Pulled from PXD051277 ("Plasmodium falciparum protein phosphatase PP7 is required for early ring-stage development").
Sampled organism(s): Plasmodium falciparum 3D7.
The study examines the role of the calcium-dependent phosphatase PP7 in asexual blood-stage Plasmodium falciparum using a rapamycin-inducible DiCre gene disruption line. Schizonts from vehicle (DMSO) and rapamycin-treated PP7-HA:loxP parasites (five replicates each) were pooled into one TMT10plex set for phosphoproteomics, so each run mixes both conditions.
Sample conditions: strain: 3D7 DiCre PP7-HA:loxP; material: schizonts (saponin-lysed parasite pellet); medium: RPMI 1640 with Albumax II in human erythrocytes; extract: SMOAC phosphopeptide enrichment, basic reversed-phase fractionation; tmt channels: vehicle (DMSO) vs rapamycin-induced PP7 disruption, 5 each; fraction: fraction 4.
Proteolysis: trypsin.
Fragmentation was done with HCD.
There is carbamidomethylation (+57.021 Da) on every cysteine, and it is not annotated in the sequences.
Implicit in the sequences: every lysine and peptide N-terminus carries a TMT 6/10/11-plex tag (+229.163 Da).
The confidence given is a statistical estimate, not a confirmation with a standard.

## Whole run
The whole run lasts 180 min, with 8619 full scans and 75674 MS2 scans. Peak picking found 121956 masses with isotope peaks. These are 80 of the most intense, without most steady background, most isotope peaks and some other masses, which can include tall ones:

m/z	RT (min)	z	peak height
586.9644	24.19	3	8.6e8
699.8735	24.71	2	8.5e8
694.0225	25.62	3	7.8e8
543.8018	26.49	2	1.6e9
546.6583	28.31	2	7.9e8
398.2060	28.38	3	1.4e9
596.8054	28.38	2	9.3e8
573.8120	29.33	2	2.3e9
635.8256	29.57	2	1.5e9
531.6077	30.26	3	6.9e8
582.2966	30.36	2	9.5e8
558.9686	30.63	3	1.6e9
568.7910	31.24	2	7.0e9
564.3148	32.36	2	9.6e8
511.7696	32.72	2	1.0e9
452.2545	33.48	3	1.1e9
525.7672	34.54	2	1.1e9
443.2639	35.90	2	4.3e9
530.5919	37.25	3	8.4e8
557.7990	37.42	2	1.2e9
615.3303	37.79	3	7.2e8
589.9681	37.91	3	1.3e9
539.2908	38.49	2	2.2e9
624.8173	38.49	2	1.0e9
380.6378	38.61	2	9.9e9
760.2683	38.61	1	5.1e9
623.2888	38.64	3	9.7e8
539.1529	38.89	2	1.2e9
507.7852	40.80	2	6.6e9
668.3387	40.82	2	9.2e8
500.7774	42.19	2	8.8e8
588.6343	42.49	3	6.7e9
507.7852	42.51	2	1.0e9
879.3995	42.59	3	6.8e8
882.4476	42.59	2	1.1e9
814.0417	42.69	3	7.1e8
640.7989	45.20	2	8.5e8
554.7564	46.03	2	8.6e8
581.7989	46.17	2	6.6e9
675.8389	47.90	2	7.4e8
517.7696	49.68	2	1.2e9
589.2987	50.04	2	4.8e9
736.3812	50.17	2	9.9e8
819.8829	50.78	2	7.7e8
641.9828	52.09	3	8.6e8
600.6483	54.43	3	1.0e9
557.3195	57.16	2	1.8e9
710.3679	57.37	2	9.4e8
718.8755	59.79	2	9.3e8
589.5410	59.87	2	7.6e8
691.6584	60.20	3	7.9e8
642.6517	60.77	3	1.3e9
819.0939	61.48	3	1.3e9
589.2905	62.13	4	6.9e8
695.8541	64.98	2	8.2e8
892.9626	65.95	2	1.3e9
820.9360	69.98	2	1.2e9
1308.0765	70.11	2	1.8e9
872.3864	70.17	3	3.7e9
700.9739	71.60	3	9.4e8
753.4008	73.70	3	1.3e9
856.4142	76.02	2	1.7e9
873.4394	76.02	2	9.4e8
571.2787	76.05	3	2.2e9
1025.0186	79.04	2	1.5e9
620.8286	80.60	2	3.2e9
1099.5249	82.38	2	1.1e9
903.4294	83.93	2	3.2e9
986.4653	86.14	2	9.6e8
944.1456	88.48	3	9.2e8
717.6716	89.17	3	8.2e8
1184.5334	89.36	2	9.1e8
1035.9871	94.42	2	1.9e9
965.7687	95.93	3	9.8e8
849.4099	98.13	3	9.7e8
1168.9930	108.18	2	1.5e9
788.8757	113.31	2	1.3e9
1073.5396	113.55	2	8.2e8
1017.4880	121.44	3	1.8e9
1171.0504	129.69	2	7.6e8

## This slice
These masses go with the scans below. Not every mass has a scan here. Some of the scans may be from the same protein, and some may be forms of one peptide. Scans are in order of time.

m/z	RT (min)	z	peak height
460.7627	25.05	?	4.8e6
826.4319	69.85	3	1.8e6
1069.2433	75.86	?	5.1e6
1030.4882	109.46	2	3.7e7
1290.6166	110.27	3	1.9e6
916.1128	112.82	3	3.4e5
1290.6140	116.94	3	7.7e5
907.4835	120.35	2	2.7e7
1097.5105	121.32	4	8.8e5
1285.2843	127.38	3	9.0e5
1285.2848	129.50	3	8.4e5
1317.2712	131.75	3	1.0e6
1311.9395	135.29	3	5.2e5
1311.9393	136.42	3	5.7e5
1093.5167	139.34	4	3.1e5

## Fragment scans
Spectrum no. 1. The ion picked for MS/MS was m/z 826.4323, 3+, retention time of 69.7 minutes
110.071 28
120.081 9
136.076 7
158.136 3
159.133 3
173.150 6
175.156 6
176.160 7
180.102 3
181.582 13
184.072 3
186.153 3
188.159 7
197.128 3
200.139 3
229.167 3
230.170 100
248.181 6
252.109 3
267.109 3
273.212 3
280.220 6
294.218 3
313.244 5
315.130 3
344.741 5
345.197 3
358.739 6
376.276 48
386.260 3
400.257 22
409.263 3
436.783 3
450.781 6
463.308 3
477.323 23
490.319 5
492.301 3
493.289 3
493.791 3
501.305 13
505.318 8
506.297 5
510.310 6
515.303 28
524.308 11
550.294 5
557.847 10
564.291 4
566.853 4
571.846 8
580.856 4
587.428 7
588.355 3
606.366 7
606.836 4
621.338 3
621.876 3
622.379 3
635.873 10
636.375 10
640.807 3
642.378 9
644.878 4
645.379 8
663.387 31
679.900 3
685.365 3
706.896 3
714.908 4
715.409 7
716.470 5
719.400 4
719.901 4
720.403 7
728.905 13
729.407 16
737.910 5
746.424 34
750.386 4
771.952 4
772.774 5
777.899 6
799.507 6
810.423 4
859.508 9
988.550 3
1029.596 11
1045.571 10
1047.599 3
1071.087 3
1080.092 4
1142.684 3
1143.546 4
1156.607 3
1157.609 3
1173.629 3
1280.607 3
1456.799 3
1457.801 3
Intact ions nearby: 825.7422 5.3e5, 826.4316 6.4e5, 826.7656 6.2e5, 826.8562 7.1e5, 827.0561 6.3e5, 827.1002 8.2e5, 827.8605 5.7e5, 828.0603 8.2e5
Ranked matches:
1. KET(ph)TEIQGEIM(ox)GETK: highly likely, 85%
2. KETT(ph)EIQGEIM(ox)GETK: less likely, 15%
Too few site-determining ions to place the modification firmly.
From: Coronin (PF3D7_1251200, Q8I4S2)
Identified fragments (top candidate):
230.170 tag ion
376.276 y1
746.424 y5-CH4SO
663.387 y4
515.303 b5-H3PO4^2
477.323 y2
400.257 b3-H3PO4^2
729.407 b9-H3PO4^2 M+1
728.905 b9-H3PO4^2
1029.596 b5-H3PO4
1045.571 y8-CH4SO
636.375 b7-H3PO4^2 M+1
635.873 b7-H3PO4^2
859.508 y6-CH4SO
645.379 y4-H2O
571.846 b6-H3PO4^2
587.428 b1
606.366 y3
777.899 b9^2
358.739 b2^2
450.781 b4-H3PO4^2
799.507 b3-H3PO4
716.470 b2
810.423 y5
564.291 b5^2
1142.684 b6-H3PO4
588.355 y3-H2O
1457.801 b9-H3PO4 M+1
1173.629 y9-CH4SO
315.130 int(QGE)
294.218 b1^2
988.550 y7-CH4SO
1456.799 b9-H3PO4

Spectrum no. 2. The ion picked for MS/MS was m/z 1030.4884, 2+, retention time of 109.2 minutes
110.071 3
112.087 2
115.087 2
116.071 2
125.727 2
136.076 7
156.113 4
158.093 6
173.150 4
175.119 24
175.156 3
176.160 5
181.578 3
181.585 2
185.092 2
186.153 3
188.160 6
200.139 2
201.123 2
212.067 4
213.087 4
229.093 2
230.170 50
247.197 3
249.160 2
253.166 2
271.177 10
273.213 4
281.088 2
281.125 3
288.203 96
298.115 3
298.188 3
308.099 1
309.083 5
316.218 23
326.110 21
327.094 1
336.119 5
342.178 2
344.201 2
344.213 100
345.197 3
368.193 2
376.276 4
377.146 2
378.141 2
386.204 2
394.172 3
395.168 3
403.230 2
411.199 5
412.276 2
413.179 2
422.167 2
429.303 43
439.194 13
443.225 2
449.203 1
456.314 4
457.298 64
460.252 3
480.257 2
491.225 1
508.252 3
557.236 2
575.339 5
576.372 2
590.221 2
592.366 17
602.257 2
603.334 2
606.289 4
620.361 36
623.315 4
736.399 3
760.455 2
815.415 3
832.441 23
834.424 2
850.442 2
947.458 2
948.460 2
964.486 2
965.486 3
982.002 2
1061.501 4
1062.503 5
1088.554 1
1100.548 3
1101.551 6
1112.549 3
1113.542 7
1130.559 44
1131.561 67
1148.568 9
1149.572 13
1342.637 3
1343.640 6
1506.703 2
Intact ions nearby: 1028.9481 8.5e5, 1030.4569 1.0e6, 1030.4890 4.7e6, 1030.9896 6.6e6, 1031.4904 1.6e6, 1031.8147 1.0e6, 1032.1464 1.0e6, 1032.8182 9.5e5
Ranked matches:
1. NLYPDPS(ph)NNLYGDLR: almost certain, 99%
From: Coronin (PF3D7_1251200, Q8I4S2)
Identified fragments:
344.213 b1
288.203 y2
457.298 b2
230.170 tag ion
1130.559 y10-H3PO4
429.303 a2
620.361 b3
175.119 y1
832.441 b5
316.218 a1
592.366 a3
271.177 y2-NH3
136.076 imm. Y
158.093 y1-NH3
336.119 int(YGD)
213.087 int(PD)
623.315 y5
606.289 y5-NH3
460.252 y4
815.415 b5-NH3
1112.549 b8-H3PO4
1342.637 y12-H3PO4
965.486 y8 M+1
736.399 y6
557.236 y9-H2O^2
603.334 b3-NH3
964.486 y8
443.225 y4-NH3
386.204 y3-NH3
229.093 int(NN)
850.442 y7
947.458 y8-NH3
112.087 imm. R-NH3
342.178 int(NNL)
403.230 y3
185.092 int(PD-CO)
449.203 int(LYGD)

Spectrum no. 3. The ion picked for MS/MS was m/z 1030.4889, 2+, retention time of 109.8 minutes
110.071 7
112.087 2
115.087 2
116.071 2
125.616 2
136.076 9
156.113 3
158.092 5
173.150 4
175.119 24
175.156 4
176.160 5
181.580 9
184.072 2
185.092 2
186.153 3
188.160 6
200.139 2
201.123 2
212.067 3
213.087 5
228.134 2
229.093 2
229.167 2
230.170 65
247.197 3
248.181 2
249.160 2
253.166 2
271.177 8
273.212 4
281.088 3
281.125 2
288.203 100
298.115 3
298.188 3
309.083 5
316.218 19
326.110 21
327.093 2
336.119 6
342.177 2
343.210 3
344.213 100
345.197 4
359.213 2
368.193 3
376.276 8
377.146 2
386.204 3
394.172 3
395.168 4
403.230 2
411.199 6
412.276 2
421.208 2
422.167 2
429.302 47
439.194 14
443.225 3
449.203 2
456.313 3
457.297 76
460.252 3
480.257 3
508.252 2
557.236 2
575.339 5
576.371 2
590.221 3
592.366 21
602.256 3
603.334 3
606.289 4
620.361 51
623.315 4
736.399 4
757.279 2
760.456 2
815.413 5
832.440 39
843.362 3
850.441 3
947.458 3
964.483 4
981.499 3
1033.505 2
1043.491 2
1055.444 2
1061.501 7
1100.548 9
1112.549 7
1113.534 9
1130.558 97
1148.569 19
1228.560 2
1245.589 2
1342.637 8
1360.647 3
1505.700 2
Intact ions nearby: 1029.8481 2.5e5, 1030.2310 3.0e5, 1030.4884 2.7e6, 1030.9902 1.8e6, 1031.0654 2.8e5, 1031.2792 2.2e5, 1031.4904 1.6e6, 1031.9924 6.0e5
Same precursor as scan 2. Recurring here: scan 2's y1, y2, y3, y4, y5, y6, y7 and y8.
Ranked matches:
1. NLYPDPS(ph)NNLYGDLR: almost certain, 99%
From: Coronin (PF3D7_1251200, Q8I4S2)
Identified fragments:
344.213 b1
288.203 y2
1130.558 y10-H3PO4
457.297 b2
230.170 tag ion
620.361 b3
429.302 a2
832.440 b5
175.119 y1
592.366 a3
316.218 a1
136.076 imm. Y
271.177 y2-NH3
1342.637 y12-H3PO4
1112.549 b8-H3PO4
336.119 int(YGD)
158.092 y1-NH3
815.413 b5-NH3
213.087 int(PD)
964.483 y8
623.315 y5
736.399 y6
606.289 y5-NH3
443.225 y4-NH3
386.204 y3-NH3
947.458 y8-NH3
460.252 y4
981.499 precursor-H3PO4^2
850.441 y7
603.334 b3-NH3
200.139 int(NL-CO)
229.093 int(NN)
403.230 y3
1505.700 y13-H3PO4
557.236 y9-H2O^2
449.203 int(LYGD)
112.087 imm. R-NH3
228.134 int(NL)
1245.589 y11-H3PO4
1033.505 y9-H3PO4
185.092 int(PD-CO)
342.177 int(NNL)

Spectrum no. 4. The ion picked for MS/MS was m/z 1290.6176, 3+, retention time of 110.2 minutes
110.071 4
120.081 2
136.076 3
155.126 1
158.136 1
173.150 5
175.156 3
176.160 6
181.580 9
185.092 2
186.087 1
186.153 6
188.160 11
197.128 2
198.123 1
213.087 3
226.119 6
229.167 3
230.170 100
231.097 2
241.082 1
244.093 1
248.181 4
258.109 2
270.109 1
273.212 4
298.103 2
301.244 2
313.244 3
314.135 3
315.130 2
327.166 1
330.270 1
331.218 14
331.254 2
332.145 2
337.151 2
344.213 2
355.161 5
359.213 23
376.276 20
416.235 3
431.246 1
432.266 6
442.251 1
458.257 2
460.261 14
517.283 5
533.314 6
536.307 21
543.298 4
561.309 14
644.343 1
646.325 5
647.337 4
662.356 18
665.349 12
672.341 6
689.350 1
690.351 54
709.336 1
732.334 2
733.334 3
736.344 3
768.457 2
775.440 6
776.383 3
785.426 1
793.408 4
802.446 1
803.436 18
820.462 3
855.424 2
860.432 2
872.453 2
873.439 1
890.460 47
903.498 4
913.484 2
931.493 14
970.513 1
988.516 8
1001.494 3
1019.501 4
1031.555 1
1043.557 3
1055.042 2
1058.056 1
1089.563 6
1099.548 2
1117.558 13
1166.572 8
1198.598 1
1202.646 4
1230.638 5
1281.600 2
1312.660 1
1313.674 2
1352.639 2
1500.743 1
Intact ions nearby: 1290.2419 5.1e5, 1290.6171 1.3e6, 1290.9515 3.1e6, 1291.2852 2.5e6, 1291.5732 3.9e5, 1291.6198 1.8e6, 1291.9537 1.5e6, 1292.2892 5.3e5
Ranked matches:
1. ETTEIQGEIM(ox)GETKSS(ph)IEADFEPQECK: more likely than not, 80%
2. ETTEIQGEIM(ox)GETKS(ph)SIEADFEPQECK: less likely, 10%
3. ETTEIQGEIM(ox)GET(ph)KSSIEADFEPQECK: less likely, 10%
Too few site-determining ions to place the modification firmly.
From: Coronin (PF3D7_1251200, Q8I4S2)
Identified fragments (top candidate):
230.170 tag ion
690.351 b4
890.460 y5
359.213 b1
536.307 y2
376.276 y1
662.356 a4
803.436 b5
561.309 b3
460.261 b2
931.493 b6
331.218 a1
1117.558 b8
665.349 y3
988.516 b7
1166.572 y7
672.341 b4-H2O
432.266 a2
775.440 a5
1089.563 b16-H3PO4^2
226.119 int(PQ)
533.314 a3
1230.638 b9
355.161 int(EPQ)
647.337 y3-H2O
793.408 y4
1202.646 a9
1019.501 y6
543.298 b3-H2O
903.498 a6
1001.494 y6-H2O
776.383 y4-NH3
213.087 int(TE-H2O)
314.135 int(TTE-H2O)
332.145 int(TTE)
1281.600 y8
1313.674 b10-CH4SO
1352.639 y9
120.081 imm. F
872.453 y5-H2O
231.097 int(TE)
315.130 int(QGE)
732.334 y10-H2O^2
1099.548 b8-H2O
1055.042 b15^2
337.151 int(EPQ-H2O)
258.109 int(QE)
913.484 b6-H2O
970.513 b7-H2O
186.087 int(QG)
442.251 b2-H2O
785.426 b5-H2O
873.439 y5-NH3
198.123 int(PQ-CO)

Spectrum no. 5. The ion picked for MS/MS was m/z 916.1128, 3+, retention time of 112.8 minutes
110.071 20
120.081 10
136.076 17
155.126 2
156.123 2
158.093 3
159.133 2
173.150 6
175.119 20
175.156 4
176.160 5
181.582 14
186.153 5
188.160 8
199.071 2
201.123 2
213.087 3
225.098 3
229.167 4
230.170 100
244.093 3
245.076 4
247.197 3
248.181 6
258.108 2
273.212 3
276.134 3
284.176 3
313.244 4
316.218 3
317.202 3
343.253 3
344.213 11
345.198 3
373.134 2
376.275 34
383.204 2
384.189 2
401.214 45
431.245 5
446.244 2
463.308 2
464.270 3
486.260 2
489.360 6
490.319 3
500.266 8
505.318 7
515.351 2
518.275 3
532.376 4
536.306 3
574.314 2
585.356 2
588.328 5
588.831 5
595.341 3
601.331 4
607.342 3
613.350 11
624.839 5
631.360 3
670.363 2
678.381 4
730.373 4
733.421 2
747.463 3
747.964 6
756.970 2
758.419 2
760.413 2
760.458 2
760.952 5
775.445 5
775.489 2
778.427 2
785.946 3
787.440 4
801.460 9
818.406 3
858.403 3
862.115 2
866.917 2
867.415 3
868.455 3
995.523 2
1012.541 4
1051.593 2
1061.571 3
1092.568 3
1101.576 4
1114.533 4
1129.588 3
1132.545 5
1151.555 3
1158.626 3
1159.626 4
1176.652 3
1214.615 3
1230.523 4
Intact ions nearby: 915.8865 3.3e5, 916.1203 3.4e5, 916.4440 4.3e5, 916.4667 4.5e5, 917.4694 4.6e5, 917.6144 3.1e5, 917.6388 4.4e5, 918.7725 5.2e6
Ranked matches:
1. NSS(ph)IFQEDLYPPIIM(ox)RDPER with an M+1 precursor: about even, 60%
2. NSSIFQEDLY(ph)PPIIM(ox)RDPER with an M+1 precursor: less likely, 10%
Too few site-determining ions to place the modification firmly.
From: Coronin (PF3D7_1251200, Q8I4S2), if the peptide is right
Identified fragments (top candidate):
230.170 tag ion
401.214 y3
175.119 y1
136.076 imm. Y
613.350 b4-H3PO4
344.213 b1
120.081 imm. F
500.266 b3-H3PO4
1132.545 b8-H3PO4
431.245 b2
1230.523 b8
316.218 a1
858.403 b5
158.093 y1-NH3
760.413 b5-H3PO4
384.189 y3-NH3
373.134 int(QED)
383.204 y3-H2O

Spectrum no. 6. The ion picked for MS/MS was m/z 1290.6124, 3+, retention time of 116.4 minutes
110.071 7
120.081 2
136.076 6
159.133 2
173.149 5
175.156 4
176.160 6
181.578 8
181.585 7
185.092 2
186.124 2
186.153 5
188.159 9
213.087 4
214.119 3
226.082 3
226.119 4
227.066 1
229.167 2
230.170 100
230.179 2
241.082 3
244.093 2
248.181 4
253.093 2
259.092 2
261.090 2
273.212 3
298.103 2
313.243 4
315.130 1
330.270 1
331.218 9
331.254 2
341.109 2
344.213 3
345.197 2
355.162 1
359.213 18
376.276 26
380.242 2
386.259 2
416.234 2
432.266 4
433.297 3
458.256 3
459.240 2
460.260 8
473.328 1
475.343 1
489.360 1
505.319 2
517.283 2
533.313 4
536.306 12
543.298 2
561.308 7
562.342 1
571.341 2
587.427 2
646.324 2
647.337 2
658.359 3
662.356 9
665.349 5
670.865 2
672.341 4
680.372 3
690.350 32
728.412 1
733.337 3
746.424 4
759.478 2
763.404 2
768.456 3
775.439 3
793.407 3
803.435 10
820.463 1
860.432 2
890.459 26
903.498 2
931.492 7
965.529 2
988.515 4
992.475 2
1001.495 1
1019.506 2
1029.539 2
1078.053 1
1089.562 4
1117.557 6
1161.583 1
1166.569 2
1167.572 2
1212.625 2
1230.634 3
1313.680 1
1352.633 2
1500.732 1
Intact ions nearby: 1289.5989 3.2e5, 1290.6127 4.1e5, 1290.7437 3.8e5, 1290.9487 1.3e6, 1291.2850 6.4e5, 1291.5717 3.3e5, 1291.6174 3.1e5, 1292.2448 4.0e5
Ranked matches:
1. ETTEIQGEIM(ox)GETKSS(ph)IEADFEPQECK: about even, 45%
2. ETTEIQGEIM(ox)GETKS(ph)SIEADFEPQECK: less likely, 30%
3. ETTEIQGEIM(ox)GET(ph)KSSIEADFEPQECK: less likely, 20%
Too few site-determining ions to place the modification firmly.
From: Coronin (PF3D7_1251200, Q8I4S2)
Identified fragments (top candidate):
230.170 tag ion
690.350 b4
890.459 y5
376.276 y1
359.213 b1
536.306 y2
803.435 b5
331.218 a1
662.356 a4
460.260 b2
561.308 b3
931.492 b6
1117.557 b8
665.349 y3
432.266 a2
988.515 b7
533.313 a3
1089.562 b16-H3PO4^2
226.119 int(PQ)
672.341 b4-H2O
793.407 y4
775.439 a5
1230.634 b9
1167.572 y7 M+1
120.081 imm. F
647.337 y3-H2O
1352.633 y9
1166.569 y7
1019.506 y6
1212.625 b9-H2O
903.498 a6
543.298 b3-H2O
1313.680 b10-CH4SO
1001.495 y6-H2O
315.130 int(QGE)
355.162 int(EPQ)

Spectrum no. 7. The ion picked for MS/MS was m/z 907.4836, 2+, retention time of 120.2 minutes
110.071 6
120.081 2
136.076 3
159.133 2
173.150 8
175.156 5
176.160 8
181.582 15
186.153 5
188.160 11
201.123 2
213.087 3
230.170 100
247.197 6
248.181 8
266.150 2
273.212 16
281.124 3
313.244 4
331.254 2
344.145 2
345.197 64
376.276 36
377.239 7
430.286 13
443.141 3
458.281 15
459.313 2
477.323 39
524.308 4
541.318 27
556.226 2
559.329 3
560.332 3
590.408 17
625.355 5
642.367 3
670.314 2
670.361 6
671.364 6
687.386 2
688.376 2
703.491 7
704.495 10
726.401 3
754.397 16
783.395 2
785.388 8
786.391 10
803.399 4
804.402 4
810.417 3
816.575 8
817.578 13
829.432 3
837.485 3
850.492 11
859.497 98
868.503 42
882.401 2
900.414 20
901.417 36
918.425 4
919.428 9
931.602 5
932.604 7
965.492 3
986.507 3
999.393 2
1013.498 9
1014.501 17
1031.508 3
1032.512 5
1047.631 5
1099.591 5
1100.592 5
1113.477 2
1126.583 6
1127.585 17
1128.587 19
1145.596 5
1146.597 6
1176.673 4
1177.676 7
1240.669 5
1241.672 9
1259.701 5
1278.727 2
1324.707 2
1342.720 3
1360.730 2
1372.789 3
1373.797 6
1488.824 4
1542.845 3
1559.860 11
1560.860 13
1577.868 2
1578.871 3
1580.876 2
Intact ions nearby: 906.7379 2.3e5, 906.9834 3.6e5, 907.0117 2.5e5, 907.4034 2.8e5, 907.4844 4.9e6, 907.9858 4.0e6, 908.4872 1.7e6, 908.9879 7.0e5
Ranked matches:
1. DLT(ph)EDDLLITK: almost certain, 99%
From: Coronin (PF3D7_1251200, Q8I4S2)
Identified fragments:
230.170 tag ion
345.197 b1
477.323 y2
376.276 y1
541.318 b3-H3PO4
900.414 b6-H3PO4
590.408 y3
458.281 b2
430.286 a2
1013.498 b7-H3PO4
816.575 y5
785.388 b5-H3PO4
703.491 y4
1126.583 b8-H3PO4
670.361 b4-H3PO4
931.602 y6
459.313 y2-H2O
344.145 int(DDL)

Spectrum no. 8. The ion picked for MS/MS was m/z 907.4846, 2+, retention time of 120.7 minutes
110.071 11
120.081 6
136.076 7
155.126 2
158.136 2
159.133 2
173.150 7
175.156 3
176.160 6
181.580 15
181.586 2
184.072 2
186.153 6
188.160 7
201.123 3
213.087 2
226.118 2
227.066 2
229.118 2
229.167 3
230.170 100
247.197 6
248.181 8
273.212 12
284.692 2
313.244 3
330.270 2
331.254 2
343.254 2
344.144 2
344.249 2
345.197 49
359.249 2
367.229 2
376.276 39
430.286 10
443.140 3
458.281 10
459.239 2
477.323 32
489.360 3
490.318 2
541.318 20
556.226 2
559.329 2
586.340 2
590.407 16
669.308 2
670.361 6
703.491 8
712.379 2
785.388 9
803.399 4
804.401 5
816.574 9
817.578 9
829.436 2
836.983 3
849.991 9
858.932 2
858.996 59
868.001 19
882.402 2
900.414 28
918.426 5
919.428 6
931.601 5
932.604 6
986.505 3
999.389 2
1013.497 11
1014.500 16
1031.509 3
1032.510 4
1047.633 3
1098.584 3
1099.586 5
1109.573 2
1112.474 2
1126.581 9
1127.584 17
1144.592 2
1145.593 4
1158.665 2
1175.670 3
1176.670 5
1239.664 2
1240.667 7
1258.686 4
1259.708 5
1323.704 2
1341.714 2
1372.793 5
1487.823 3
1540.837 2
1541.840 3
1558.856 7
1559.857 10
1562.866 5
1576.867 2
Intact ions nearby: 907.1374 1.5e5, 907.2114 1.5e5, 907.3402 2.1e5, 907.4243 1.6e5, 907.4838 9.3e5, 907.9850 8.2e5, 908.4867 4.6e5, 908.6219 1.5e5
Same precursor as scan 7. The peaks in common include that scan's b1, b2, y1, y2, y3, y4, y5 and y6.
Ranked matches:
1. DLT(ph)EDDLLITK: almost certain, 99%
From: Coronin (PF3D7_1251200, Q8I4S2)
Identified fragments:
230.170 tag ion
345.197 b1
376.276 y1
477.323 y2
900.414 b6-H3PO4
541.318 b3-H3PO4
590.407 y3
1013.497 b7-H3PO4
458.281 b2
430.286 a2
785.388 b5-H3PO4
817.578 y5 M+1
1126.581 b8-H3PO4
816.574 y5
703.491 y4
670.361 b4-H3PO4
931.601 y6
1175.670 y8
1239.664 b9-H3PO4
359.249 y1-NH3
344.144 int(DDL)

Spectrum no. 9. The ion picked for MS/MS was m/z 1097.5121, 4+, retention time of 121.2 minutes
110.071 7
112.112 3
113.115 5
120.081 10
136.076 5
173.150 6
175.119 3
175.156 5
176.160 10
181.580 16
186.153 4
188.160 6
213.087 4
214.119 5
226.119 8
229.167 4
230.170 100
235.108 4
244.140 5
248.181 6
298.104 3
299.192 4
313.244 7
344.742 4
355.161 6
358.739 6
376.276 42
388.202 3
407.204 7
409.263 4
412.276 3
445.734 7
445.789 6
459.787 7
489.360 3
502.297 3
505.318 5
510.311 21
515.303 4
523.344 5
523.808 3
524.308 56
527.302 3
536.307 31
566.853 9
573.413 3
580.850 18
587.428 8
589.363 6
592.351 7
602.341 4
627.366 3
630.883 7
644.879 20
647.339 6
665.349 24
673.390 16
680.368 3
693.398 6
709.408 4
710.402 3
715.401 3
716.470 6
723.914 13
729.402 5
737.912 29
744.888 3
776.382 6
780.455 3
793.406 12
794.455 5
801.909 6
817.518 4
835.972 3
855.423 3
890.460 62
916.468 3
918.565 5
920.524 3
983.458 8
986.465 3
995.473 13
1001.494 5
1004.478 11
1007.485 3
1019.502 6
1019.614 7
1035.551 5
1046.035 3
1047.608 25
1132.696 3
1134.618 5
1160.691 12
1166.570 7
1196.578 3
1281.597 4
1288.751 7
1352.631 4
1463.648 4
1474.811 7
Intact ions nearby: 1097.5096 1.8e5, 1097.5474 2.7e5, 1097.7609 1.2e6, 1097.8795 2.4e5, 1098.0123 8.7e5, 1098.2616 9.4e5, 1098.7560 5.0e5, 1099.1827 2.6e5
Compared with scan 1, this peptide measures about 1909.74 Da heavier. Shared peaks include that scan's b1, b2, b2^2 and y1.
Ranked matches:
1. KETTEIQGEIM(ox)GET(ph)KS(ph)S(ph)IEADFEPQECK: highly likely, 90%
From: Coronin (PF3D7_1251200, Q8I4S2)
Identified fragments:
230.170 tag ion
890.460 y5
524.308 b5^2
376.276 y1
536.307 y2
737.912 b9^2
1047.608 b5
665.349 y3
644.879 b7^2
580.850 b6^2
673.390 b8^2
793.406 y4
1160.691 b6
120.081 imm. F
226.119 int(PQ)
587.428 b1
1474.811 b9
1166.570 y7
445.734 y5^2
1288.751 b7
1019.614 a5
459.787 b4^2
776.382 y4-NH3
1019.502 y6
716.470 b2
647.339 y3-H2O
358.739 b2^2
355.161 int(EPQ)
794.455 b10^2
1001.494 y6-H2O
729.402 b9-NH3^2
918.565 b4
515.303 b5-H2O^2
409.263 b3^2
1281.597 y8
1352.631 y9
817.518 b3
1132.696 a6
388.202 y4-H2O^2

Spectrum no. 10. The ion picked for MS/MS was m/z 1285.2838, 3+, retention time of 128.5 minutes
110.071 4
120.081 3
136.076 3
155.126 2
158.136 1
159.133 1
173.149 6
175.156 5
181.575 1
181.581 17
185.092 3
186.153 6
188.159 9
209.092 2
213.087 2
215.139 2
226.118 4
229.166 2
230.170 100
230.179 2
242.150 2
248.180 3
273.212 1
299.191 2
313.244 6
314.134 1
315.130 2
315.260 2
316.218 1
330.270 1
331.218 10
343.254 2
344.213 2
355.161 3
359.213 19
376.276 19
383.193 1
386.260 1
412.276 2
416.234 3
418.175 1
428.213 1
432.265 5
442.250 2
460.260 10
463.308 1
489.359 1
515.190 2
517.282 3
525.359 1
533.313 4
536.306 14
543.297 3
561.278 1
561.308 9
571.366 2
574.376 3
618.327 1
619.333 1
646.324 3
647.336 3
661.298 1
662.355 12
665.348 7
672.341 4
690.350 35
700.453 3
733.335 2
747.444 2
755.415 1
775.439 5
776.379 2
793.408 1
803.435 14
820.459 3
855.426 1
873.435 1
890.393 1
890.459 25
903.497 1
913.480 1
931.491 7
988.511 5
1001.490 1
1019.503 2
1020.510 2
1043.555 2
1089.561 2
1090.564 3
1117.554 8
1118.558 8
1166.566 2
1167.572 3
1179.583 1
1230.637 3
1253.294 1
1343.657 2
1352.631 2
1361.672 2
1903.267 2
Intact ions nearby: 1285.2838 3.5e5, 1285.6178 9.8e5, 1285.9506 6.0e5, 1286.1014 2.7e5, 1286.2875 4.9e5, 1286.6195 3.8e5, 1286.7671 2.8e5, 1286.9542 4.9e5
Ranked matches:
1. ETTEIQGEIMGETKSS(ph)IEADFEPQECK: about even, 45%
2. ETTEIQGEIMGETKS(ph)SIEADFEPQECK: less likely, 35%
3. ETTEIQGEIMGET(ph)KSSIEADFEPQECK: less likely, 20%
Too few site-determining ions to place the modification firmly.
From: Coronin (PF3D7_1251200, Q8I4S2)
Identified fragments (top candidate):
230.170 tag ion
690.350 b4
890.459 y5
376.276 y1
359.213 b1
536.306 y2
803.435 b5
662.355 a4
460.260 b2
331.218 a1
561.308 b3
1118.558 b8 M+1
1117.554 b8
665.348 y3
931.491 b6
775.439 a5
432.265 a2
988.511 b7
672.341 b4-H2O
226.118 int(PQ)
533.313 a3
1230.637 b9
647.336 y3-H2O
543.297 b3-H2O
1167.572 y7 M+1
355.161 int(EPQ)
120.081 imm. F
1090.564 a8 M+1
1166.566 y7
315.130 int(QGE)
1089.561 a8
1020.510 y6 M+1
1361.672 b10
1352.631 y9
442.250 b2-H2O
1019.503 y6
776.379 y4-NH3
515.190 int(PQEC)
242.150 int(IQ)
913.480 b6-H2O
1001.490 y6-H2O
903.497 a6
793.408 y4
428.213 int(EIQG)
873.435 y5-NH3

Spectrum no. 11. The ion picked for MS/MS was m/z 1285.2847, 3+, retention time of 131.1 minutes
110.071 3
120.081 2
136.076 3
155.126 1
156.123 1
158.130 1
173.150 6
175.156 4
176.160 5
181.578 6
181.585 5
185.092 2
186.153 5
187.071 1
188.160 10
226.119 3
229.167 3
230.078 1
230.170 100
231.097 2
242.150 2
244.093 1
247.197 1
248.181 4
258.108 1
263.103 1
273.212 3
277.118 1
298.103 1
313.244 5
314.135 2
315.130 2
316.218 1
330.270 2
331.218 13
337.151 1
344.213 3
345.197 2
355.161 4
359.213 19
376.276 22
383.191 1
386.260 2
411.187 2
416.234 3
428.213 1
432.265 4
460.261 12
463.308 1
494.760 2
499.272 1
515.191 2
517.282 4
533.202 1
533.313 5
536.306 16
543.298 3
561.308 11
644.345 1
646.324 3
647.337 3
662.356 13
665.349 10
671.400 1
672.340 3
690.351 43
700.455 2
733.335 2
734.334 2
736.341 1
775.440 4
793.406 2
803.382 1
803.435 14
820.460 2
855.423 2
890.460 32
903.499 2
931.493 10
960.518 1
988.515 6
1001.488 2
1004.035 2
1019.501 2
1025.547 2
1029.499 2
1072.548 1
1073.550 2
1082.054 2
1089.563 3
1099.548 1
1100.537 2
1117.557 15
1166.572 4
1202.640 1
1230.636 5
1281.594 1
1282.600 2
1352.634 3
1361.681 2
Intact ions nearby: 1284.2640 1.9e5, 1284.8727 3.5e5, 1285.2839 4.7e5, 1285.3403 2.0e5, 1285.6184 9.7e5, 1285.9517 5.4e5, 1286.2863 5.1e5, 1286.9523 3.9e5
Ranked matches:
1. ETTEIQGEIMGETKSS(ph)IEADFEPQECK: about even, 45%
2. ETTEIQGEIMGETKS(ph)SIEADFEPQECK: less likely, 35%
3. ETTEIQGEIMGET(ph)KSSIEADFEPQECK: less likely, 20%
Too few site-determining ions to place the modification firmly.
From: Coronin (PF3D7_1251200, Q8I4S2)
Identified fragments (top candidate):
230.170 tag ion
690.351 b4
890.460 y5
376.276 y1
359.213 b1
536.306 y2
1117.557 b8
803.435 b5
662.356 a4
331.218 a1
460.261 b2
561.308 b3
931.493 b6
665.349 y3
988.515 b7
533.313 a3
1230.636 b9
355.161 int(EPQ)
432.265 a2
1166.572 y7
775.440 a5
672.340 b4-H2O
1089.563 a8
543.298 b3-H2O
226.119 int(PQ)
1352.634 y9
647.337 y3-H2O
903.499 a6
793.406 y4
1001.488 y6-H2O
515.191 int(PQEC)
1361.681 b10
231.097 int(TE)
120.081 imm. F
1282.600 y8 M+1
315.130 int(QGE)
1100.537 b8-NH3
1019.501 y6
242.150 int(IQ)
1202.640 a9
1099.548 b8-H2O
258.108 int(QE)
1281.594 y8
277.118 int(FE)
428.213 int(EIQG)
960.518 a7
187.071 int(GE)
263.103 int(DF)
337.151 int(EPQ-H2O)

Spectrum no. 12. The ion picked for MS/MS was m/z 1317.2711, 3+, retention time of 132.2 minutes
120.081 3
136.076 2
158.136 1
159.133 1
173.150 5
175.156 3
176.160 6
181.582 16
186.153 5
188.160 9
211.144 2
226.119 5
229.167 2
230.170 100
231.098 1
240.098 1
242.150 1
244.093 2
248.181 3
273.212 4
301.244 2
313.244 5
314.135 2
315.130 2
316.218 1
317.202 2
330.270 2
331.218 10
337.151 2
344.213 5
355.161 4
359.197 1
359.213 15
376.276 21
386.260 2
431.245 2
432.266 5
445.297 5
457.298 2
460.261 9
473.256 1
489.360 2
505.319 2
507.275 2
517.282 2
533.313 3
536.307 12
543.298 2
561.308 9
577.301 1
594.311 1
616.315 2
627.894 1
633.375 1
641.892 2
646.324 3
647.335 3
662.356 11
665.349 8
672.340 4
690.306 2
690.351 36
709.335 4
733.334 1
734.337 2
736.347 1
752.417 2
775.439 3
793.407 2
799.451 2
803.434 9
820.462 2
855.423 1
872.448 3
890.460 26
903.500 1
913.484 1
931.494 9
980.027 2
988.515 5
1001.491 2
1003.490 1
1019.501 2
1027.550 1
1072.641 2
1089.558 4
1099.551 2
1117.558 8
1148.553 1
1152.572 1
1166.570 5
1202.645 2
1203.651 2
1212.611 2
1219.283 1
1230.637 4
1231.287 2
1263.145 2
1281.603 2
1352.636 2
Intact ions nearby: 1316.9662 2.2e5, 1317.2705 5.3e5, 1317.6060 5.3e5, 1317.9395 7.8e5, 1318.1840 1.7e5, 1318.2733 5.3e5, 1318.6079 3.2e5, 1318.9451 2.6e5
Ranked matches:
1. ETTEIQGEIM(ox)GETKS(ph)S(ph)IEADFEPQECK: about even, 50%
2. ETTEIQGEIM(ox)GET(ph)KSS(ph)IEADFEPQECK: less likely, 30%
3. ETTEIQGEIM(ox)GET(ph)KS(ph)SIEADFEPQECK: less likely, 20%
Too few site-determining ions to place the modification firmly.
From: Coronin (PF3D7_1251200, Q8I4S2)
Identified fragments (top candidate):
230.170 tag ion
690.351 b4
890.460 y5
376.276 y1
359.213 b1
536.307 y2
662.356 a4
331.218 a1
803.434 b5
561.308 b3
931.494 b6
460.261 b2
1117.558 b8
665.349 y3
432.266 a2
226.119 int(PQ)
988.515 b7
1166.570 y7
1230.637 b9
672.340 b4-H2O
1089.558 a8
355.161 int(EPQ)
775.439 a5
647.335 y3-H2O
120.081 imm. F
872.448 y5-H2O
533.313 a3
543.298 b3-H2O
793.407 y4
1099.551 b8-H2O
1019.501 y6
1281.603 y8
1203.651 a9 M+1
337.151 int(EPQ-H2O)
315.130 int(QGE)
1202.645 a9
1001.491 y6-H2O
1352.636 y9
1148.553 y7-H2O
242.150 int(IQ)
903.500 a6
913.484 b6-H2O
231.098 int(TE)

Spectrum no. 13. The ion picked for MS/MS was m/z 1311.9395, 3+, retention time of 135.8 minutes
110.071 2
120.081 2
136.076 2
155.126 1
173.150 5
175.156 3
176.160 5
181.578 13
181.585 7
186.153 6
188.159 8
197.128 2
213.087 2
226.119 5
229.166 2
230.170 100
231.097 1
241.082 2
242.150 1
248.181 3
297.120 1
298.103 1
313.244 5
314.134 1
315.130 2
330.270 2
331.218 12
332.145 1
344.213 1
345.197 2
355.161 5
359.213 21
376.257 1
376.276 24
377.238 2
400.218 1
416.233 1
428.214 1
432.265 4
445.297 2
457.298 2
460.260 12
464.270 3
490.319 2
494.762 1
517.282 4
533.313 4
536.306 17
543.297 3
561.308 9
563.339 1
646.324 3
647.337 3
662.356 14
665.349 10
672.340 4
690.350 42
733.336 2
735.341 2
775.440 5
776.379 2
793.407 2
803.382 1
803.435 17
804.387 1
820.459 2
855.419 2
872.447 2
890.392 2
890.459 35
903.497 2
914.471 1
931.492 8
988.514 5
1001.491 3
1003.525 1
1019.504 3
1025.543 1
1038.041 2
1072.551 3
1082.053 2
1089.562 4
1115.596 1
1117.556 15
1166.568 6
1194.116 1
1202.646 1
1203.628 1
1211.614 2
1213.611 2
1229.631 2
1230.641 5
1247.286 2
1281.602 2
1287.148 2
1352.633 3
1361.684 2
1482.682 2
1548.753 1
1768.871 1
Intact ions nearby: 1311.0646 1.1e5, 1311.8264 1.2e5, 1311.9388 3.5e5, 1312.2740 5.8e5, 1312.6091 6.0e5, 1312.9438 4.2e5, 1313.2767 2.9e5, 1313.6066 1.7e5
Relative to scan 9, the neutral mass is about 453.22 Da lighter. The peaks in common include scan 9's y2, y3, y4, y5, y6, y7, y8 and y9.
Ranked matches:
1. ETTEIQGEIMGETKS(ph)S(ph)IEADFEPQECK: highly likely, 85%
2. ETTEIQGEIMGET(ph)KSS(ph)IEADFEPQECK: less likely, 10%
Too few site-determining ions to place the modification firmly.
From: Coronin (PF3D7_1251200, Q8I4S2)
Identified fragments (top candidate):
230.170 tag ion
690.350 b4
890.459 y5
376.276 y1
359.213 b1
536.306 y2
803.435 b5
1117.556 b8
662.356 a4
460.260 b2
331.218 a1
665.349 y3
561.308 b3
931.492 b6
1166.568 y7
988.514 b7
775.440 a5
1230.641 b9
226.119 int(PQ)
355.161 int(EPQ)
1089.562 a8
533.313 a3
672.340 b4-H2O
432.265 a2
647.337 y3-H2O
543.297 b3-H2O
1001.491 y6-H2O
1019.504 y6
1352.633 y9
120.081 imm. F
213.087 int(TE-H2O)
903.497 a6
1361.684 b10
1281.602 y8
1038.041 b15-H3PO4^2
872.447 y5-H2O
776.379 y4-NH3
315.130 int(QGE)
1213.611 b9-NH3
793.407 y4
314.134 int(TTE-H2O)
332.145 int(TTE)
1003.525 b14^2
1202.646 a9
428.214 int(EIQG)
914.471 b6-NH3
242.150 int(IQ)
297.120 int(QGE-H2O)
231.097 int(TE)

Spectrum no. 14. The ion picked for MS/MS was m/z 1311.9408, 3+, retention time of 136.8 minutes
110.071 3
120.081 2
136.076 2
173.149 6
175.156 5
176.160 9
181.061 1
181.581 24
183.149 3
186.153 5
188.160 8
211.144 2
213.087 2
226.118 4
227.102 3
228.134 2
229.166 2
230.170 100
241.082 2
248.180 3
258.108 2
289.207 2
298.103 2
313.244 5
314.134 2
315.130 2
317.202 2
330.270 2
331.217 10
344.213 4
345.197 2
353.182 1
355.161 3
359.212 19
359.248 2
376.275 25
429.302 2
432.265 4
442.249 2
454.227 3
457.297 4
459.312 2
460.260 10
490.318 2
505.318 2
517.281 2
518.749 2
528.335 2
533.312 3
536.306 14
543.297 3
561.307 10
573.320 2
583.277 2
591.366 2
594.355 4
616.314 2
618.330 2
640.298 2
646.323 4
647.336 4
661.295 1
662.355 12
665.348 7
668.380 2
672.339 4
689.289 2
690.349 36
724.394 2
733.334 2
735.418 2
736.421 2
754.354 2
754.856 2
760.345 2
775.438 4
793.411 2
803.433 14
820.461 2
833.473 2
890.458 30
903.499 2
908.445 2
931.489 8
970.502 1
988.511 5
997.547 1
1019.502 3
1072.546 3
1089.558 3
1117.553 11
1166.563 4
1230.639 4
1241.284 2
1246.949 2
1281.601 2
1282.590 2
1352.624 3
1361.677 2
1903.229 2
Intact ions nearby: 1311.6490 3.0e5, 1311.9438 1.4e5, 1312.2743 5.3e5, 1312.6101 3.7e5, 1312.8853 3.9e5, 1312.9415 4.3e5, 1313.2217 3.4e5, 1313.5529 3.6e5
Ranked matches:
1. ETTEIQGEIMGETKS(ph)S(ph)IEADFEPQECK: about even, 50%
2. ETTEIQGEIMGET(ph)KSS(ph)IEADFEPQECK: less likely, 30%
3. ETTEIQGEIMGET(ph)KS(ph)SIEADFEPQECK: less likely, 20%
Too few site-determining ions to place the modification firmly.
From: Coronin (PF3D7_1251200, Q8I4S2)
Identified fragments (top candidate):
230.170 tag ion
690.349 b4
890.458 y5
376.275 y1
359.212 b1
536.306 y2
803.433 b5
662.355 a4
1117.553 b8
331.217 a1
561.307 b3
460.260 b2
931.489 b6
665.348 y3
988.511 b7
1230.639 b9
1166.563 y7
226.118 int(PQ)
647.336 y3-H2O
432.265 a2
672.339 b4-H2O
775.438 a5
1089.558 a8
355.161 int(EPQ)
533.312 a3
543.297 b3-H2O
227.102 int(EP)
1019.502 y6
1352.624 y9
459.312 int(TK)
442.249 b2-H2O
1282.590 b18-H2O^2
315.130 int(QGE)
1361.677 b10
903.499 a6
793.411 y4
120.081 imm. F
258.108 int(QE)
1281.601 y8
359.248 y1-NH3
970.502 b7-H2O

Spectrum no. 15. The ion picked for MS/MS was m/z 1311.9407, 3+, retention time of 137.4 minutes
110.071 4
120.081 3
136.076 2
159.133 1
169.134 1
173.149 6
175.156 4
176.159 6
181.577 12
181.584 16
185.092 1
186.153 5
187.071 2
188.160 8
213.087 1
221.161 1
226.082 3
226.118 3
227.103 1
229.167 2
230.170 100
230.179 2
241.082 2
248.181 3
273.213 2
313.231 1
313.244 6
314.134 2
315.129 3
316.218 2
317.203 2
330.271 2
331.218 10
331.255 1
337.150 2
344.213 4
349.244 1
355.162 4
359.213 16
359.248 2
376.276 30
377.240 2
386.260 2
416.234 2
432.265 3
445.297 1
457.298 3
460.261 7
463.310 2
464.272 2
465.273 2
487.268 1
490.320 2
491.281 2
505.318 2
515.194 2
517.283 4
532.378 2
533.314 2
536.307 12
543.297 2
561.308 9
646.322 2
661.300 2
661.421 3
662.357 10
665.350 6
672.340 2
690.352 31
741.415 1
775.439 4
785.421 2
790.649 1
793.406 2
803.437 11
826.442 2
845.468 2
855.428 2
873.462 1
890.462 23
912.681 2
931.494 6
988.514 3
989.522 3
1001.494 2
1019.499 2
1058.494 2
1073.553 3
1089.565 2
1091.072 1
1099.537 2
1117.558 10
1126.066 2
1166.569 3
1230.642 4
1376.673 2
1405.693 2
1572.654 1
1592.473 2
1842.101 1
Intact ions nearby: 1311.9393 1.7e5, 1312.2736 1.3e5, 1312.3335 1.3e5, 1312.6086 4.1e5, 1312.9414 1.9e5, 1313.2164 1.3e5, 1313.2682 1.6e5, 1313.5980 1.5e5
Ranked matches:
1. ETTEIQGEIMGETKS(ph)S(ph)IEADFEPQECK: about even, 45%
2. ETTEIQGEIMGET(ph)KSS(ph)IEADFEPQECK: less likely, 30%
3. ETTEIQGEIMGET(ph)KS(ph)SIEADFEPQECK: less likely, 25%
Too few site-determining ions to place the modification firmly.
From: Coronin (PF3D7_1251200, Q8I4S2)
Identified fragments (top candidate):
230.170 tag ion
690.352 b4
376.276 y1
890.462 y5
359.213 b1
536.307 y2
803.437 b5
662.357 a4
1117.558 b8
331.218 a1
561.308 b3
460.261 b2
931.494 b6
665.350 y3
355.162 int(EPQ)
775.439 a5
1230.642 b9
1166.569 y7
226.118 int(PQ)
120.081 imm. F
989.522 b7 M+1
315.129 int(QGE)
988.514 b7
432.265 a2
533.314 a3
1019.499 y6
793.406 y4
672.340 b4-H2O
187.071 int(GE)
543.297 b3-H2O
1001.494 y6-H2O
785.421 b5-H2O
359.248 y1-NH3
1089.565 a8
337.150 int(EPQ-H2O)
515.194 int(PQEC)
227.103 int(EP)

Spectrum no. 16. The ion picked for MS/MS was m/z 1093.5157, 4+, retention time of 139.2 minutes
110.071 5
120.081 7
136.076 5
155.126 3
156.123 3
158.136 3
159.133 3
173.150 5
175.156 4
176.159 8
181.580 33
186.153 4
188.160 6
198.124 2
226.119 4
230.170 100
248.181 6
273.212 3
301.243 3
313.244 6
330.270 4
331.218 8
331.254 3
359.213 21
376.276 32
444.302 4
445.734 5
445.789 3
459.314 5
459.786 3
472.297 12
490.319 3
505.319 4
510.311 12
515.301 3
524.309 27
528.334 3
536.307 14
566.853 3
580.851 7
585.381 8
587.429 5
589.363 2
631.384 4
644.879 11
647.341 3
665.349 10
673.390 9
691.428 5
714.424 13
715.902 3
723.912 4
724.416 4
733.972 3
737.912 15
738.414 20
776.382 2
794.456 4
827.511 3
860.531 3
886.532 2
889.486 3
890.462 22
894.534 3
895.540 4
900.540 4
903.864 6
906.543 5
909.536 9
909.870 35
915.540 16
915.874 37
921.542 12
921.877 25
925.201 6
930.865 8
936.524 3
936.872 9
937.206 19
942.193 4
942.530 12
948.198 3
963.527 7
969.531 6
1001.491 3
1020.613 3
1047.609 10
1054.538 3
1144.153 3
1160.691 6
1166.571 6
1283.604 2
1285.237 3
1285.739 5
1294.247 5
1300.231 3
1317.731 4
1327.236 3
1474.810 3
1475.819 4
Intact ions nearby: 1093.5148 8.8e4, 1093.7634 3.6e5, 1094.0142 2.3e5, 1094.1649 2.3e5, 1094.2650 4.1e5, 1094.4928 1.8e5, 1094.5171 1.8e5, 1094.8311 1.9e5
Relative to scan 9, this peptide measures about 15.99 Da lighter. Shared peaks include scan 9's b9^2, b10^2, y1, y2, y3, y5, y5^2 and y7.
Ranked matches:
1. KETTEIQGEIMGET(ph)KS(ph)S(ph)IEADFEPQECK: more likely than not, 75%
From: Coronin (PF3D7_1251200, Q8I4S2), if the peptide is right
Identified fragments:
230.170 tag ion
376.276 y1
524.309 b5^2
890.462 y5
738.414 b9^2 M+1
737.912 b9^2
536.307 y2
644.879 b7^2
665.349 y3
1047.609 b5
673.390 b8^2
580.851 b6^2
120.081 imm. F
1166.571 y7
1160.691 b6
445.734 y5^2
587.429 b1
794.456 b10^2
1475.819 b9 M+1
1001.491 y6-H2O
1474.810 b9
515.301 b5-H2O^2
459.786 b4^2
647.341 y3-H2O
776.382 y4-NH3

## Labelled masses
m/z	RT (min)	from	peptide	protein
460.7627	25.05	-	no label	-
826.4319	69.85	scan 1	KET(ph)TEIQGEIM(ox)GETK (site uncertain)	Coronin (Q8I4S2)
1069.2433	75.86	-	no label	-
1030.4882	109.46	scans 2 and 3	NLYPDPS(ph)NNLYGDLR	Coronin (Q8I4S2)
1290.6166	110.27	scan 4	ETTEIQGEIM(ox)GETKSS(ph)IEADFEPQECK (site uncertain)	Coronin (Q8I4S2)
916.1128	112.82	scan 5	NSS(ph)IFQEDLYPPIIM(ox)RDPER with an M+1 precursor (uncertain)	Coronin (Q8I4S2), if the peptide is right
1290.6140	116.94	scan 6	ETTEIQGEIM(ox)GETKSS(ph)IEADFEPQECK (site uncertain)	Coronin (Q8I4S2)
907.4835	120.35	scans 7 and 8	DLT(ph)EDDLLITK	Coronin (Q8I4S2)
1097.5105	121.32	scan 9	KETTEIQGEIM(ox)GET(ph)KS(ph)S(ph)IEADFEPQECK	Coronin (Q8I4S2)
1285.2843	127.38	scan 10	ETTEIQGEIMGETKSS(ph)IEADFEPQECK (site uncertain)	Coronin (Q8I4S2)
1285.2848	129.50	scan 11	ETTEIQGEIMGETKSS(ph)IEADFEPQECK (site uncertain)	Coronin (Q8I4S2)
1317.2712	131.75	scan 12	ETTEIQGEIM(ox)GETKS(ph)S(ph)IEADFEPQECK (site uncertain)	Coronin (Q8I4S2)
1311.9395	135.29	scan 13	ETTEIQGEIMGETKS(ph)S(ph)IEADFEPQECK (site uncertain)	Coronin (Q8I4S2)
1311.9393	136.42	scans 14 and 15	ETTEIQGEIMGETKS(ph)S(ph)IEADFEPQECK (site uncertain)	Coronin (Q8I4S2)
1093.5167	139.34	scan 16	KETTEIQGEIMGET(ph)KS(ph)S(ph)IEADFEPQECK (uncertain)	Coronin (Q8I4S2), if the peptide is right

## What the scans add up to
- Scans 1, 2, 3, 4, 6, 7, 8, 9, 10, 11, 12, 13, 14 and 15: 5 peptides of Coronin (PF3D7_1251200, Q8I4S2). These scans cover residues 9-23, 389-399 and 438-465 of its 602 residues. Scans 5 and 16 may belong here too.